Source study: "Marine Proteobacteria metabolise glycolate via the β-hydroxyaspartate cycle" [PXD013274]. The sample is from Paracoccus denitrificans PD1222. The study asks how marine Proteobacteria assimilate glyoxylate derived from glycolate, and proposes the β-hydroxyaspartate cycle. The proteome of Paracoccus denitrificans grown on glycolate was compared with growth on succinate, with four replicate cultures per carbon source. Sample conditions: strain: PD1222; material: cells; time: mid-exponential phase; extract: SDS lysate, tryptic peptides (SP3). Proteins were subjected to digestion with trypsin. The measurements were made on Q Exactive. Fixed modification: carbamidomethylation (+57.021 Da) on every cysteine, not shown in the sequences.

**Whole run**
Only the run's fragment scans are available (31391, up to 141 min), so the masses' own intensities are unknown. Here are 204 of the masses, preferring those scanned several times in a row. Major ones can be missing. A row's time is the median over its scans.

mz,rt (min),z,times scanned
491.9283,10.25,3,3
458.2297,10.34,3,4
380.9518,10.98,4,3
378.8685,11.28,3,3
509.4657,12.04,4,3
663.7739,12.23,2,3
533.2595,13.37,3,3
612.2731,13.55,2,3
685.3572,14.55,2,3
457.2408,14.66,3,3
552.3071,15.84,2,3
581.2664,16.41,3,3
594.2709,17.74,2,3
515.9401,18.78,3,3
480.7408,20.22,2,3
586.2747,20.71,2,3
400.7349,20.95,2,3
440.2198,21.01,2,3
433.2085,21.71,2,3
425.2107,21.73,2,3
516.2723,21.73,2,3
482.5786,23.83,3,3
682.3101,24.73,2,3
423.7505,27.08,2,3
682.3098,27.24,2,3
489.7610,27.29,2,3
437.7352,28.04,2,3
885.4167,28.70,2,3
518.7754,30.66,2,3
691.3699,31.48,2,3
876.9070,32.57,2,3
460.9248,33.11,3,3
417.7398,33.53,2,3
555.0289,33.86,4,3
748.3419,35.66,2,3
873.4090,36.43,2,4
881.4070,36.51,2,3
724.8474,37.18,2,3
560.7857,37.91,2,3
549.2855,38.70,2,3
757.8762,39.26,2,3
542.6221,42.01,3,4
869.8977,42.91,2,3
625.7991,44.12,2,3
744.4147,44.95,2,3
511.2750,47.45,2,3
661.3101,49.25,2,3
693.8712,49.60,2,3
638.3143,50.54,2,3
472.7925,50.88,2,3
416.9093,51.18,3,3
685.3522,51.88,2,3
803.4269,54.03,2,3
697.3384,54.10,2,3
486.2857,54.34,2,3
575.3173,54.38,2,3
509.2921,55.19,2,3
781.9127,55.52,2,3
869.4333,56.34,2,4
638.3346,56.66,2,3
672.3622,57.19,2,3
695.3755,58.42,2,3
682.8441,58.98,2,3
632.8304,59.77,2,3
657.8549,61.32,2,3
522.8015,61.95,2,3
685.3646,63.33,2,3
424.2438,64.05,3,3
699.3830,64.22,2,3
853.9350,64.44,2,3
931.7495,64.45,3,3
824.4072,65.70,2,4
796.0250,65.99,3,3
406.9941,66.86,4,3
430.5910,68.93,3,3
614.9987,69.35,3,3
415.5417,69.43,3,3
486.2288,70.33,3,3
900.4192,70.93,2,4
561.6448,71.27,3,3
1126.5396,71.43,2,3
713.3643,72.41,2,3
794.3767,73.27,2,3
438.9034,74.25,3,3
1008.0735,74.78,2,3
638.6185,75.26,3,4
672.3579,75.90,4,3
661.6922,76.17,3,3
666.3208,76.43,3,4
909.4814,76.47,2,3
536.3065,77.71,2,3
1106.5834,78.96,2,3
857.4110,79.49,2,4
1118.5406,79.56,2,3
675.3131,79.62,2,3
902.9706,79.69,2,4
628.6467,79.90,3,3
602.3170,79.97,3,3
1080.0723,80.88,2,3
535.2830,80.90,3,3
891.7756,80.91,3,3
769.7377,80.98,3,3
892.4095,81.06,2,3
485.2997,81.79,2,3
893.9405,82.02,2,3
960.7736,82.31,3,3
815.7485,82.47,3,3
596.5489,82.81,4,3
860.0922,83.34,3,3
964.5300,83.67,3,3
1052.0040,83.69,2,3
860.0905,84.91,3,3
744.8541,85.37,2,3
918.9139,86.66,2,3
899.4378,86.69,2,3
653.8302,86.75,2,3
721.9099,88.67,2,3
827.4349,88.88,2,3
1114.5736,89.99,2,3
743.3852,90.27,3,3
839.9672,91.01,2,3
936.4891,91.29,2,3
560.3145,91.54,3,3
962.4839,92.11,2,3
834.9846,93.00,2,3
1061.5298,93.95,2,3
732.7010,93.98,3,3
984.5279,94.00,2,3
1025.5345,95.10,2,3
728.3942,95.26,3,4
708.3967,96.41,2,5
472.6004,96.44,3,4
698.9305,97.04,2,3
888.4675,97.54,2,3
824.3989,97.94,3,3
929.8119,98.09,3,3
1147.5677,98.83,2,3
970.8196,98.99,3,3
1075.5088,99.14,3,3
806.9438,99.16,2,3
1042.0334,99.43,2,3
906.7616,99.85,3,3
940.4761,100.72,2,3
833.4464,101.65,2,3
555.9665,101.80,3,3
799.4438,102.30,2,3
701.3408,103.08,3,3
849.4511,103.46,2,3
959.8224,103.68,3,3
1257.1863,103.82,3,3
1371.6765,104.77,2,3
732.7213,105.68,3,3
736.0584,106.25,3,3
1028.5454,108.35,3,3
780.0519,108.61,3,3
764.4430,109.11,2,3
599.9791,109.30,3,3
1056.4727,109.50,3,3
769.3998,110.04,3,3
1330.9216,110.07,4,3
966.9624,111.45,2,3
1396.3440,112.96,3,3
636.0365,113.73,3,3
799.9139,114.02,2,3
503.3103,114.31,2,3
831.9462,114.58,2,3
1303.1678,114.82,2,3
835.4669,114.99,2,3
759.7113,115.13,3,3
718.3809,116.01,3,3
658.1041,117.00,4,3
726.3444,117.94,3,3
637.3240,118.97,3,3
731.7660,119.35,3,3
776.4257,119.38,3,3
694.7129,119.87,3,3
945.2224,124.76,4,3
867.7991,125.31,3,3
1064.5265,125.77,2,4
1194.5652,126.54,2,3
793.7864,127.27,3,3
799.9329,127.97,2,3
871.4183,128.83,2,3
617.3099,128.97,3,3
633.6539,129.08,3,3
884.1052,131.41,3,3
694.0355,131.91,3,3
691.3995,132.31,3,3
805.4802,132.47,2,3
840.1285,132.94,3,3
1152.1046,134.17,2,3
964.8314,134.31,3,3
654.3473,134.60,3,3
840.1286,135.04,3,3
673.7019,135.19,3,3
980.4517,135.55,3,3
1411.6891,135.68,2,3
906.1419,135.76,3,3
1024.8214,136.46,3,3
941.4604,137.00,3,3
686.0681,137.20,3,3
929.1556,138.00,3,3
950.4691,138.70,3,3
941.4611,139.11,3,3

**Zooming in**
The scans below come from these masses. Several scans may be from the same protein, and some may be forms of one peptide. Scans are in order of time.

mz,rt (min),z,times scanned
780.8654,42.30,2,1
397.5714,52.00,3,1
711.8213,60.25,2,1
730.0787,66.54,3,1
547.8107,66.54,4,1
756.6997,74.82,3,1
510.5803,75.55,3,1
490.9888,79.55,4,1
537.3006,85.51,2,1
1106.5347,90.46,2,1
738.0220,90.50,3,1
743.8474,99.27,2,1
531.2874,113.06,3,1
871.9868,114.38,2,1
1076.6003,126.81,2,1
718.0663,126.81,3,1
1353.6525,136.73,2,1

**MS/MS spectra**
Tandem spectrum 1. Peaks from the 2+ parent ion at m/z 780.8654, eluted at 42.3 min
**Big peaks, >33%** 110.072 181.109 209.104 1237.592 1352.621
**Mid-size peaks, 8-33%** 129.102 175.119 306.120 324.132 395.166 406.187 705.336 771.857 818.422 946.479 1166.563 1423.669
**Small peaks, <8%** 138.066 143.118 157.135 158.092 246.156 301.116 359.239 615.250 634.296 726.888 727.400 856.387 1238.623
What each peak is:
| m/z | ion |
|---|---|
| 110.072 | imm. H |
| 158.092 | y1-NH3 |
| 175.119 | y1 |
| 181.109 | a2 |
| 209.104 | b2 |
| 246.156 | y2 |
| 306.120 | b3-H2O |
| 324.132 | b3 |
| 395.166 | b4 |
| 406.187 | y3 |
| 615.250 | b6 |
| 634.296 | y5 |
| 705.336 | y6 |
| 771.857 | precursor-H2O^2 |
| 818.422 | y7 |
| 856.387 | b8 |
| 946.479 | y8 |
| 1166.563 | y10 |
| 1237.592 | y11 |
| 1352.621 | y12 |
| 1423.669 | y13 |
Proposed peptide: HADAGYQIALDCAR (very strong)

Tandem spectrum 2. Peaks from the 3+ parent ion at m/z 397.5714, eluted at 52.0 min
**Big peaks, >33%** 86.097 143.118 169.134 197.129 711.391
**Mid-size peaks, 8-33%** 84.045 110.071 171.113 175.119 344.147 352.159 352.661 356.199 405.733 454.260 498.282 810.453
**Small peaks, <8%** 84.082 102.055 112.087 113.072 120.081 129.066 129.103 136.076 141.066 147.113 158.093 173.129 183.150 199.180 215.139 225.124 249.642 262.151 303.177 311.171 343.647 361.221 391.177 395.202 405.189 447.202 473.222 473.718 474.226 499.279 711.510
What each peak is:
| m/z | ion |
|---|---|
| 86.097 | imm. L/I |
| 110.071 | imm. H |
| 112.087 | imm. R-NH3 |
| 143.118 | a2 |
| 158.093 | y1-NH3 |
| 169.134 | internal PV-CO |
| 171.113 | b2 |
| 175.119 | y1 |
| 197.129 | internal PV |
| 249.642 | y4^2 |
| 262.151 | y2 |
| 303.177 | y9^3 |
| 311.171 | internal PVGG |
| 356.199 | y7^2 |
| 361.221 | y3 |
| 405.733 | y8^2 |
| 454.260 | y9^2 |
| 498.282 | y4 |
| 711.391 | y7 |
| 810.453 | y8 |
Proposed peptide: GILPVGGVHVSR (very strong)

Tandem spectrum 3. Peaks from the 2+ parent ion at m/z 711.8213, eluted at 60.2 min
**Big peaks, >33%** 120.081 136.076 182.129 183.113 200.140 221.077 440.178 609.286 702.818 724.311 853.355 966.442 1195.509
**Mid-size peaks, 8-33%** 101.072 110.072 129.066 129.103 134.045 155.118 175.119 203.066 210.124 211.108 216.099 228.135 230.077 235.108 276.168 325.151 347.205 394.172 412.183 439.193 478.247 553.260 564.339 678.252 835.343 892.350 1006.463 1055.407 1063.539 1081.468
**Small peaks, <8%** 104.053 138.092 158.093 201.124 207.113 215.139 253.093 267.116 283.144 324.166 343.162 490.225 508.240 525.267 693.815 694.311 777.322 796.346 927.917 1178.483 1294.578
What each peak is:
| m/z | ion |
|---|---|
| 101.072 | a1 |
| 104.053 | imm. M |
| 158.093 | y1-NH3 |
| 175.119 | y1 |
| 200.140 | a2 |
| 210.124 | b2-H2O |
| 211.108 | b2-NH3 |
| 228.135 | b2 |
| 230.077 | internal ND |
| 276.168 | y2 |
| 324.166 | b3-H2O |
| 325.151 | b3-NH3 |
| 343.162 | internal NDI |
| 347.205 | y3 |
| 439.193 | b4-H2O |
| 440.178 | b4-NH3 |
| 478.247 | y4 |
| 553.260 | b5-NH3 |
| 609.286 | y5 |
| 702.818 | precursor-H2O^2 |
| 724.311 | y6 |
| 796.346 | b7-H2O |
| 835.343 | y7-H2O |
| 853.355 | y7 |
| 966.442 | y8 |
| 1081.468 | y9 |
| 1178.483 | y10-NH3 |
| 1195.509 | y10 |
| 1294.578 | y11 |
Proposed peptide: QVNDIEDMMATR (very strong)

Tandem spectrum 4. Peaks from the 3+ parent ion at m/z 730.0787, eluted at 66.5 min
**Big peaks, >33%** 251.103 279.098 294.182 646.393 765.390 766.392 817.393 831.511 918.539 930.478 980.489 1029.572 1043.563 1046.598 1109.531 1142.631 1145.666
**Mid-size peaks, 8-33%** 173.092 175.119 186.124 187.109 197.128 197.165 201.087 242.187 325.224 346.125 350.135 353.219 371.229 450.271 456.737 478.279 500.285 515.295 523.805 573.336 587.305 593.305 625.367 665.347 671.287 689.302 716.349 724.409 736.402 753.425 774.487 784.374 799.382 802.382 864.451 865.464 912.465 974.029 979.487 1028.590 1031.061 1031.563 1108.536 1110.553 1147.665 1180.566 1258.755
What each peak is:
| m/z | ion |
|---|---|
| 186.124 | internal GK |
| 197.128 | y3^2 |
| 242.187 | b2 |
| 294.182 | y2 |
| 325.224 | internal KPV |
| 346.125 | internal ETD |
| 353.219 | b3-H2O |
| 371.229 | b3 |
| 450.271 | y4 |
| 456.737 | b8-H2O^2 |
| 500.285 | internal PVGVF |
| 515.295 | y10-NH3^2 |
| 523.805 | y10^2 |
| 573.336 | y11^2 |
| 587.305 | b5 |
| 646.393 | y6 |
| 716.349 | b6 |
| 724.409 | precursor-NH3^3 |
| 774.487 | y7 |
| 799.382 | b7-H2O |
| 817.393 | b7 |
| 831.511 | y8 |
| 912.465 | b8-H2O |
| 918.539 | y9 |
| 930.478 | b8 |
| 974.029 | y18^2 |
| 1028.590 | y10-H2O |
| 1029.572 | y10-NH3 |
| 1043.563 | b9 |
| 1046.598 | y10 |
| 1142.631 | b10 |
| 1145.666 | y11 |
| 1258.755 | y12 |
Proposed peptide: KLETDETLLVQSGKPVGVFK (very strong)

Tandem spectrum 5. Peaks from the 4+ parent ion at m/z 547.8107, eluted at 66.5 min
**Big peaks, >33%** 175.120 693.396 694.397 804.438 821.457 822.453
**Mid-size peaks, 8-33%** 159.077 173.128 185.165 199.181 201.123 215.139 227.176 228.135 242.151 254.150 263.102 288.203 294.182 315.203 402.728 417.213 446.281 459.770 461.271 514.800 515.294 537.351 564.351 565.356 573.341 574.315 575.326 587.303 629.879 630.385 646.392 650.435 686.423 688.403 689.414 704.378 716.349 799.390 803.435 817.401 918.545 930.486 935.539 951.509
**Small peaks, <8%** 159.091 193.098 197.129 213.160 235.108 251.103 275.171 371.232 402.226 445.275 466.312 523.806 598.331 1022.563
Same neutral mass as scan 4, at another charge and at about the same time. Shared peaks include scan 4's b7, b8, y2, y3^2, y6, y9, y10^2 and y11^2.
What each peak is:
| m/z | ion |
|---|---|
| 197.129 | y3^2 |
| 254.150 | internal PVG |
| 275.171 | y5^2 |
| 294.182 | y2 |
| 371.232 | b3 |
| 459.770 | y9^2 |
| 514.800 | y10-H2O^2 |
| 515.294 | y10-NH3^2 |
| 523.806 | y10^2 |
| 573.341 | y11^2 |
| 587.303 | b5 |
| 629.879 | y12^2 |
| 630.385 | y12^2 M+1 |
| 646.392 | y6 |
| 686.423 | y13^2 |
| 716.349 | b6 |
| 799.390 | b7-H2O |
| 817.401 | b7 |
| 918.545 | y9 |
| 930.486 | b8 |
Proposed peptide: KLETDETLLVQSGKPVGVFK (very strong)

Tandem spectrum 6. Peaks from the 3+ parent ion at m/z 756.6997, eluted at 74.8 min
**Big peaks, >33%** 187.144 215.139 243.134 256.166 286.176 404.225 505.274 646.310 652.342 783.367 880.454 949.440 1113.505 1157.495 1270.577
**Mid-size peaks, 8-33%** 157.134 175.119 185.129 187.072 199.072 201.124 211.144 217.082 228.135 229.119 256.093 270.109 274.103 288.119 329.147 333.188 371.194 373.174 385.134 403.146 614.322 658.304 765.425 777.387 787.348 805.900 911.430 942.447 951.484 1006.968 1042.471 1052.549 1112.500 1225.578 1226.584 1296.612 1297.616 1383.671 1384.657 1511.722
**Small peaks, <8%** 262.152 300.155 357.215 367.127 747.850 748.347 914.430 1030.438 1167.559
What each peak is:
| m/z | ion |
|---|---|
| 175.119 | y1 |
| 256.093 | internal EGS-H2O |
| 256.166 | b3 |
| 274.103 | internal EGS |
| 300.155 | internal LEG |
| 371.194 | internal ALEG |
| 373.174 | internal GSEV |
| 403.146 | internal EGSE |
| 646.310 | y5 |
| 658.304 | b7 |
| 747.850 | y12-NH3^2 |
| 748.347 | y12-NH3^2 M+1 |
| 783.367 | y6 |
| 805.900 | y13^2 |
| 911.430 | y7 |
| 942.447 | y16^2 |
| 1006.968 | y17^2 |
| 1042.471 | y8 |
| 1157.495 | y9 |
| 1270.577 | y10 |
| 1383.671 | y11 |
| 1511.722 | y12 |
Proposed peptide: AALEGSEVQILDMQHGNWNR (very strong)

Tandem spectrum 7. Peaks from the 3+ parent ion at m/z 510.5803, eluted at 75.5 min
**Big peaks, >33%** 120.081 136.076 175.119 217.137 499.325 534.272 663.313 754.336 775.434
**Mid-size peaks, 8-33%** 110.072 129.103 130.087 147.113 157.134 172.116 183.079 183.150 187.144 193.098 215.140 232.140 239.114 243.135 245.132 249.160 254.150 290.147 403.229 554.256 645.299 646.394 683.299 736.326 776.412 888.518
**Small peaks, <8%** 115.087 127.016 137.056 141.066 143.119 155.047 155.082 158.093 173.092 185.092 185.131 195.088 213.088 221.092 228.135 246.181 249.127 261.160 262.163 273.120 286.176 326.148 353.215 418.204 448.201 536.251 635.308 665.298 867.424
What each peak is:
| m/z | ion |
|---|---|
| 110.072 | imm. H |
| 158.093 | y1-NH3 |
| 175.119 | y1 |
| 239.114 | b2 |
| 273.120 | y2-NH3 |
| 290.147 | y2 |
| 326.148 | b3 |
| 403.229 | y3 |
| 534.272 | y4 |
| 536.251 | b5-H2O |
| 554.256 | b5 |
| 645.299 | y5-H2O |
| 663.313 | y5 |
| 665.298 | b6-H2O |
| 683.299 | b6 |
| 736.326 | b7-H2O |
| 754.336 | b7 |
| 867.424 | b8 |
Proposed peptide: THSLDEALEMIDR (very strong)

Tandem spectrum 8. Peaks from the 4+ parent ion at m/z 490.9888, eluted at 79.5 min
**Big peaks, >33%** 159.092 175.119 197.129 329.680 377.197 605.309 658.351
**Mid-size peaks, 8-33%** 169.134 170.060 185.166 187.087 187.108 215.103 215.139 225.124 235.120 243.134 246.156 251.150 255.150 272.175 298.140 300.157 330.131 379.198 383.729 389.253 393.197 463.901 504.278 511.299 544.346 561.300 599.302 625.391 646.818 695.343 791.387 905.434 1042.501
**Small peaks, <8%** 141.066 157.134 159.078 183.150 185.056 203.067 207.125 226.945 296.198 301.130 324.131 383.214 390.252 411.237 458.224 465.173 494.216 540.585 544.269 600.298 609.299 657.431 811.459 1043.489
What each peak is:
| m/z | ion |
|---|---|
| 159.092 | imm. W |
| 175.119 | y1 |
| 187.108 | internal VD-CO |
| 207.125 | internal PH-CO |
| 215.103 | internal VD |
| 215.139 | a2 |
| 225.124 | b2-H2O |
| 235.120 | internal PH |
| 243.134 | b2 |
| 246.156 | y2 |
| 251.150 | internal HL |
| 301.130 | internal NW |
| 330.131 | internal VDD |
| 377.197 | y3 |
| 463.901 | y11^3 |
| 465.173 | internal DDPH |
| 540.585 | y13^3 |
| 599.302 | internal PHLHN |
| 605.309 | y5 |
| 646.818 | y10^2 |
| 695.343 | y11^2 |
| 791.387 | y6 |
| 905.434 | y7 |
| 1042.501 | y8 |
Proposed peptide: ELVDDPHLHNWLDMAR (very strong)
Probably mixed in: WLKPVWPGDTLR/3 at m/z 489.94, with y3 389.253, y4 504.278, y5 561.300, y6 658.351

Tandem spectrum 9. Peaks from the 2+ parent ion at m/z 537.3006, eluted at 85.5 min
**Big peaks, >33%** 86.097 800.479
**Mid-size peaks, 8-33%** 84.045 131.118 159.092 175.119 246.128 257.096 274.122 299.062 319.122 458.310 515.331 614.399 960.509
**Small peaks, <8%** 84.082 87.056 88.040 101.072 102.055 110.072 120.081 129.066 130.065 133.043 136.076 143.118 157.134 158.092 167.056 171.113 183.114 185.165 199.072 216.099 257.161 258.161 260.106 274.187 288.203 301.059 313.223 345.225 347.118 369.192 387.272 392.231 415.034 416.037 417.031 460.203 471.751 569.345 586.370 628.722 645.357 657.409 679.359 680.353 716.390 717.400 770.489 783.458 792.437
What each peak is:
| m/z | ion |
|---|---|
| 86.097 | imm. L/I |
| 133.043 | imm. C(cam) |
| 143.118 | internal GL-CO |
| 158.092 | y1-NH3 |
| 159.092 | imm. W |
| 171.113 | internal GL |
| 175.119 | y1 |
| 246.128 | a2 |
| 274.122 | b2 |
| 288.203 | y2 |
| 319.122 | internal CW-CO |
| 345.225 | y3 |
| 347.118 | internal CW |
| 392.231 | y7-NH3^2 |
| 458.310 | y4 |
| 460.203 | b3 |
| 515.331 | y5 |
| 614.399 | y6 |
| 783.458 | y7-NH3 |
| 800.479 | y7 |
| 960.509 | y8 |
Proposed peptide: ICWVGLGIR (very strong)

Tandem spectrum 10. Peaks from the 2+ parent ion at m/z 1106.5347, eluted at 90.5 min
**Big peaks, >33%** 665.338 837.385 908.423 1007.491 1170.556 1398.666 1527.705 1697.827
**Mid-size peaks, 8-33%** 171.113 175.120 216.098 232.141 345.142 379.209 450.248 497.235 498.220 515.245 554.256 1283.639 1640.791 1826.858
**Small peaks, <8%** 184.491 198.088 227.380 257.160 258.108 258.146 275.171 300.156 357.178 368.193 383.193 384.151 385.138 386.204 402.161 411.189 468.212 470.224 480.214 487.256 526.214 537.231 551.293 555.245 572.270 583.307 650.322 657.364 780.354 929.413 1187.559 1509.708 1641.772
What each peak is:
| m/z | ion |
|---|---|
| 171.113 | b2 |
| 175.120 | y1 |
| 198.088 | internal SQ-H2O |
| 216.098 | internal SQ |
| 232.141 | y2 |
| 258.108 | internal QE |
| 258.146 | b3 |
| 300.156 | internal EGI |
| 345.142 | internal SQE |
| 368.193 | b4-H2O |
| 379.209 | y3 |
| 386.204 | b4 |
| 402.161 | internal SQEG |
| 450.248 | y4 |
| 497.235 | b5-H2O |
| 498.220 | b5-NH3 |
| 515.245 | b5 |
| 551.293 | y5 |
| 554.256 | b6-H2O |
| 555.245 | b6-NH3 |
| 572.270 | b6 |
| 665.338 | y6 |
| 837.385 | y8 |
| 908.423 | y9 |
| 929.413 | b9 |
| 1007.491 | y10 |
| 1170.556 | y11 |
| 1187.559 | b11-H2O |
| 1283.639 | y12 |
| 1398.666 | y13 |
| 1509.708 | y14-H2O |
| 1527.705 | y14 |
| 1640.791 | y15 |
| 1697.827 | y16 |
| 1826.858 | y17 |
Proposed peptide: GLSQEGIEDLYVAGDNTAFGR (very strong)

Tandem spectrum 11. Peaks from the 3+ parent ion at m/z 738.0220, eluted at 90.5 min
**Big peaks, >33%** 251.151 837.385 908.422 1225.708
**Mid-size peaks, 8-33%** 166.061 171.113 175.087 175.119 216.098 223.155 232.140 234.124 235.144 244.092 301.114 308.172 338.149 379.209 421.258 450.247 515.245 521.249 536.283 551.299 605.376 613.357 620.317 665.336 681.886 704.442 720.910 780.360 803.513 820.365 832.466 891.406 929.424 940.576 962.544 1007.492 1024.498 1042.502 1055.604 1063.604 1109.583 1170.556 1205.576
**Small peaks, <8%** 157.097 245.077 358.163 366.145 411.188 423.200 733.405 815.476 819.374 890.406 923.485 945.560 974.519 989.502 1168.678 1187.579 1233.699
Same neutral mass as scan 10, at another charge and at about the same time. Recurring here: scan 10's y3, y4, y5, y6, y8, y9, y10 and y11.
What each peak is:
| m/z | ion |
|---|---|
| 171.113 | b2 |
| 175.119 | y1 |
| 216.098 | internal SQ |
| 232.140 | y2 |
| 244.092 | internal AGD |
| 245.077 | internal ED |
| 358.163 | internal IED |
| 379.209 | y3 |
| 450.247 | y4 |
| 515.245 | b5 |
| 551.299 | y5 |
| 665.336 | y6 |
| 780.360 | y7 |
| 819.374 | y8-H2O |
| 820.365 | y8-NH3 |
| 837.385 | y8 |
| 890.406 | y9-H2O |
| 891.406 | y9-NH3 |
| 908.422 | y9 |
| 929.424 | b9 |
| 1007.492 | y10 |
| 1024.498 | b10-H2O |
| 1042.502 | b10 |
| 1170.556 | y11 |
| 1205.576 | b11 |
Proposed peptide: GLSQEGIEDLYVAGDNTAFGR (very strong)
Probably mixed in: LHGLDHVVGLFLR/2 at m/z 738.43, with b2 251.151, b3 308.172, b4 421.258, b5 536.283, y5 605.376, y6 704.442, y7 803.513, y8 940.576, y9 1055.604, y10 1168.678, y11 1225.708

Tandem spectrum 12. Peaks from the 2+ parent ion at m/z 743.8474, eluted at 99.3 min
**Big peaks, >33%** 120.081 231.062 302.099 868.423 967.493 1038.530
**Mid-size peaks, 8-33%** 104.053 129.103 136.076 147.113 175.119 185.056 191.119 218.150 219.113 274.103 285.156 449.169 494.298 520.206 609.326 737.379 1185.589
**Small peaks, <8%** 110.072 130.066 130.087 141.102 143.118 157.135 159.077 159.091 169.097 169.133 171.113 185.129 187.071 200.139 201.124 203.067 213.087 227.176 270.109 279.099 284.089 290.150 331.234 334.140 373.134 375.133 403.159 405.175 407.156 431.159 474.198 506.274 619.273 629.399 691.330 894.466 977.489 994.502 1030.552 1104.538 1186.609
What each peak is:
| m/z | ion |
|---|---|
| 104.053 | imm. M |
| 120.081 | imm. F |
| 129.103 | y1-H2O |
| 130.087 | y1-NH3 |
| 136.076 | imm. Y |
| 143.118 | internal AV-CO |
| 147.113 | y1 |
| 157.135 | internal LA-CO |
| 159.077 | internal DA-CO |
| 171.113 | internal AV |
| 185.129 | internal LA |
| 187.071 | internal DA |
| 191.119 | internal AF-CO |
| 200.139 | y2-H2O |
| 201.124 | y2-NH3 |
| 203.067 | a2 |
| 218.150 | y2 |
| 219.113 | internal AF |
| 231.062 | b2 |
| 274.103 | a3 |
| 279.099 | internal DY |
| 284.089 | b3-H2O |
| 290.150 | internal AFA |
| 302.099 | b3 |
| 331.234 | y3 |
| 334.140 | internal DAF |
| 375.133 | internal MQD |
| 405.175 | internal DAFA |
| 407.156 | internal QDY |
| 431.159 | b4-H2O |
| 449.169 | b4 |
| 494.298 | y4 |
| 520.206 | b5 |
| 609.326 | y5 |
| 619.273 | b6 |
| 737.379 | y6 |
| 868.423 | y7 |
| 967.493 | y8 |
| 1038.530 | y9 |
| 1185.589 | y10 |
Proposed peptide: DDAFAVMQDYLAK (very strong)

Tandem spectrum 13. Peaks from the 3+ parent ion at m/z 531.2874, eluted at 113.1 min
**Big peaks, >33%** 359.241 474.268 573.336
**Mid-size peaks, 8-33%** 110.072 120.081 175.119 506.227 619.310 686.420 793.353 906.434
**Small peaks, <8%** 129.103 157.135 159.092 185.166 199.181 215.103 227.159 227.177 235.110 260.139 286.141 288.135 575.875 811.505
What each peak is:
| m/z | ion |
|---|---|
| 120.081 | imm. F |
| 159.092 | imm. W |
| 175.119 | y1 |
| 199.181 | internal LI-CO |
| 215.103 | internal VD |
| 227.177 | internal LI |
| 260.139 | a2 |
| 286.141 | internal VDA |
| 288.135 | b2 |
| 359.241 | y3 |
| 474.268 | y4 |
| 506.227 | internal KDFD |
| 573.336 | y5 |
| 686.420 | y6 |
| 793.353 | b6 |
| 906.434 | b7 |
Proposed peptide: TWKDFDLIVDALR (very strong)

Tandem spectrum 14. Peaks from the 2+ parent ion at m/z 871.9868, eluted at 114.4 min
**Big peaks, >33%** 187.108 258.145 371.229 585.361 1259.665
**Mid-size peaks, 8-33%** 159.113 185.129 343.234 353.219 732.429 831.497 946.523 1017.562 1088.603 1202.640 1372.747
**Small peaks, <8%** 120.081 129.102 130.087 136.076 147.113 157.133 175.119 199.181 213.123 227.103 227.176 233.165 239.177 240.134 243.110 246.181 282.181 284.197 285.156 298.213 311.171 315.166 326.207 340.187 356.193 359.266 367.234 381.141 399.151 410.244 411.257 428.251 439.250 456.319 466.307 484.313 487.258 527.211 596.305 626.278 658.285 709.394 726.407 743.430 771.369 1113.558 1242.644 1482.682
What each peak is:
| m/z | ion |
|---|---|
| 120.081 | imm. F |
| 129.102 | y1-H2O |
| 130.087 | y1-NH3 |
| 147.113 | y1 |
| 157.133 | internal AL-CO |
| 159.113 | a2 |
| 185.129 | internal AL |
| 187.108 | b2 |
| 199.181 | internal LI-CO |
| 227.103 | internal PE |
| 227.176 | internal LI |
| 240.134 | b3-H2O |
| 243.110 | internal GNA |
| 246.181 | y2 |
| 258.145 | b3 |
| 284.197 | internal VAL |
| 285.156 | internal IGN |
| 298.213 | internal ALI |
| 340.187 | internal PEL |
| 343.234 | a4 |
| 353.219 | b4-H2O |
| 356.193 | internal IGNA |
| 359.266 | y3 |
| 371.229 | b4 |
| 456.319 | a5 |
| 466.307 | b5-H2O |
| 484.313 | b5 |
| 487.258 | internal FPEL |
| 585.361 | y5 |
| 709.394 | b8-NH3 |
| 732.429 | y6 |
| 831.497 | y7 |
| 946.523 | y8 |
| 1017.562 | y9 |
| 1088.603 | y10 |
| 1202.640 | y11 |
| 1242.644 | y12-NH3 |
| 1259.665 | y12 |
| 1372.747 | y13 |
Proposed peptide: SVALIGNAADVFPELVK (very strong)

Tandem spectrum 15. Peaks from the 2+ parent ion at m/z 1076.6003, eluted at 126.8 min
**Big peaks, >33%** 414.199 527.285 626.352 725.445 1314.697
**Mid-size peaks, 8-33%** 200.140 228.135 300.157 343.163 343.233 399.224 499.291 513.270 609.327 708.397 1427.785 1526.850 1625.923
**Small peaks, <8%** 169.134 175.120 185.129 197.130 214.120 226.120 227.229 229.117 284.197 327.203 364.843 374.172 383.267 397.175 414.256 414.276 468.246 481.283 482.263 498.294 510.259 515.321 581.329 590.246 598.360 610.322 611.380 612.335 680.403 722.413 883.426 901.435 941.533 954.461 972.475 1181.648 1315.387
What each peak is:
| m/z | ion |
|---|---|
| 169.134 | internal PV-CO |
| 185.129 | internal AL |
| 197.130 | internal PV |
| 200.140 | a2 |
| 228.135 | b2 |
| 229.117 | internal ID |
| 284.197 | internal ALV |
| 300.157 | internal IDA |
| 343.163 | b3 |
| 343.233 | y3 |
| 374.172 | internal PFE |
| 383.267 | internal ALVV |
| 397.175 | b4-NH3 |
| 399.224 | internal DALV |
| 414.199 | b4 |
| 414.276 | y4 |
| 498.294 | y5-NH3 |
| 499.291 | a5 |
| 510.259 | b5-NH3 |
| 515.321 | y5 |
| 527.285 | b5 |
| 590.246 | internal PFESE |
| 598.360 | a6 |
| 609.327 | y11^2 |
| 611.380 | y6-NH3 |
| 626.352 | b6 |
| 708.397 | b7-NH3 |
| 941.533 | y9 |
| 1314.697 | y12 |
| 1427.785 | y13 |
| 1526.850 | y14 |
| 1625.923 | y15 |
Proposed peptide: NIDALVVLPFESEPLTAPVK (very strong)

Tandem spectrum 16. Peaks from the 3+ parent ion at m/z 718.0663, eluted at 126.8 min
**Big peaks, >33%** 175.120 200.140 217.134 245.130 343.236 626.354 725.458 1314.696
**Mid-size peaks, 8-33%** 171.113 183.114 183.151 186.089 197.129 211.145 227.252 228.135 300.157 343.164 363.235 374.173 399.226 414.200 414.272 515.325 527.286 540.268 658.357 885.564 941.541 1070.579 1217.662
Same neutral mass as scan 15, in a different charge state and at about the same time. Shared peaks include that scan's b4, b5, b6, y3, y4, y5, y9 and y12.
What each peak is:
| m/z | ion |
|---|---|
| 183.151 | internal LP-CO |
| 197.129 | internal PV |
| 200.140 | a2 |
| 211.145 | internal LP |
| 217.134 | internal PF-CO |
| 228.135 | b2 |
| 245.130 | internal PF |
| 300.157 | internal IDA |
| 343.164 | b3 |
| 343.236 | y3 |
| 363.235 | y7^2 |
| 374.173 | internal PFE |
| 399.226 | internal DALV |
| 414.200 | b4 |
| 414.272 | y4 |
| 515.325 | y5 |
| 527.286 | b5 |
| 626.354 | b6 |
| 725.458 | y7 |
| 941.541 | y9 |
| 1070.579 | y10 |
| 1217.662 | y11 |
| 1314.696 | y12 |
Proposed peptide: NIDALVVLPFESEPLTAPVK (very strong)

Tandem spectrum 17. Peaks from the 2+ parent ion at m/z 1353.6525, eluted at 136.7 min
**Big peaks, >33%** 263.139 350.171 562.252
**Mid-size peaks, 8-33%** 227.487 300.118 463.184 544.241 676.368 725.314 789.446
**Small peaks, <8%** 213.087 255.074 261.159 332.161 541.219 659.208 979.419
What each peak is:
| m/z | ion |
|---|---|
| 213.087 | internal PD |
| 261.159 | b2 |
| 263.139 | y2 |
| 300.118 | internal PDS |
| 332.161 | y3-H2O |
| 350.171 | y3 |
| 463.184 | internal YPDS |
| 544.241 | y5-H2O |
| 562.252 | y5 |
| 676.368 | b6 |
| 725.314 | y6 |
| 789.446 | b7 |
Proposed peptide: FIISSQLITPENAEQFYYPDSPF (strong)

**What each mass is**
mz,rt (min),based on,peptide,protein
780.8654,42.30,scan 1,HADAGYQIALDCAR,hutU
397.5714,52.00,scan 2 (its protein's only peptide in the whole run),GILPVGGVHVSR,aat (rests on one peptide)
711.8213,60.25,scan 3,QVNDIEDMMATR,"Monosaccharide ABC transporter substrate-binding protein, CUT2 family (A1BBD8)"
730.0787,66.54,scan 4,KLETDETLLVQSGKPVGVFK,hutU
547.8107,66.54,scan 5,KLETDETLLVQSGKPVGVFK,hutU
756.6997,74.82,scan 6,AALEGSEVQILDMQHGNWNR,"Monosaccharide ABC transporter substrate-binding protein, CUT2 family (A1BBD8)"
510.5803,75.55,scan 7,THSLDEALEMIDR,hutU
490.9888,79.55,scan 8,ELVDDPHLHNWLDMAR,hutU
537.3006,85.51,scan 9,ICWVGLGIR,hutU
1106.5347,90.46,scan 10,GLSQEGIEDLYVAGDNTAFGR,"Monosaccharide ABC transporter substrate-binding protein, CUT2 family (A1BBD8)"
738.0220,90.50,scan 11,GLSQEGIEDLYVAGDNTAFGR,"Monosaccharide ABC transporter substrate-binding protein, CUT2 family (A1BBD8)"
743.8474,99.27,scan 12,DDAFAVMQDYLAK,"Monosaccharide ABC transporter substrate-binding protein, CUT2 family (A1BBD8)"
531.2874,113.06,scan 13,TWKDFDLIVDALR,hutU
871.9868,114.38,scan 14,SVALIGNAADVFPELVK,hutU
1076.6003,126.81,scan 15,NIDALVVLPFESEPLTAPVK,"Monosaccharide ABC transporter substrate-binding protein, CUT2 family (A1BBD8)"
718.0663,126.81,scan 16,NIDALVVLPFESEPLTAPVK,"Monosaccharide ABC transporter substrate-binding protein, CUT2 family (A1BBD8)"
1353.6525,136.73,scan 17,FIISSQLITPENAEQFYYPDSPF,"Monosaccharide ABC transporter substrate-binding protein, CUT2 family (A1BBD8)"

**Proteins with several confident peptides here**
- Scans 1, 4, 5, 7, 8, 9, 13 and 14: 7 peptides of Urocanate hydratase (hutU, A1AZY3). These scans cover residues 60-92, 215-227, 236-252, 381-396, 408-416 and 531-544 of its 554 residues.
- Scans 3, 6, 10, 11, 12, 15, 16 and 17: 6 peptides of Monosaccharide ABC transporter substrate-binding protein, CUT2 family (Pden_4771, A1BBD8). These scans cover residues 78-109, 124-144, 180-212 and 297-319 of its 319 residues.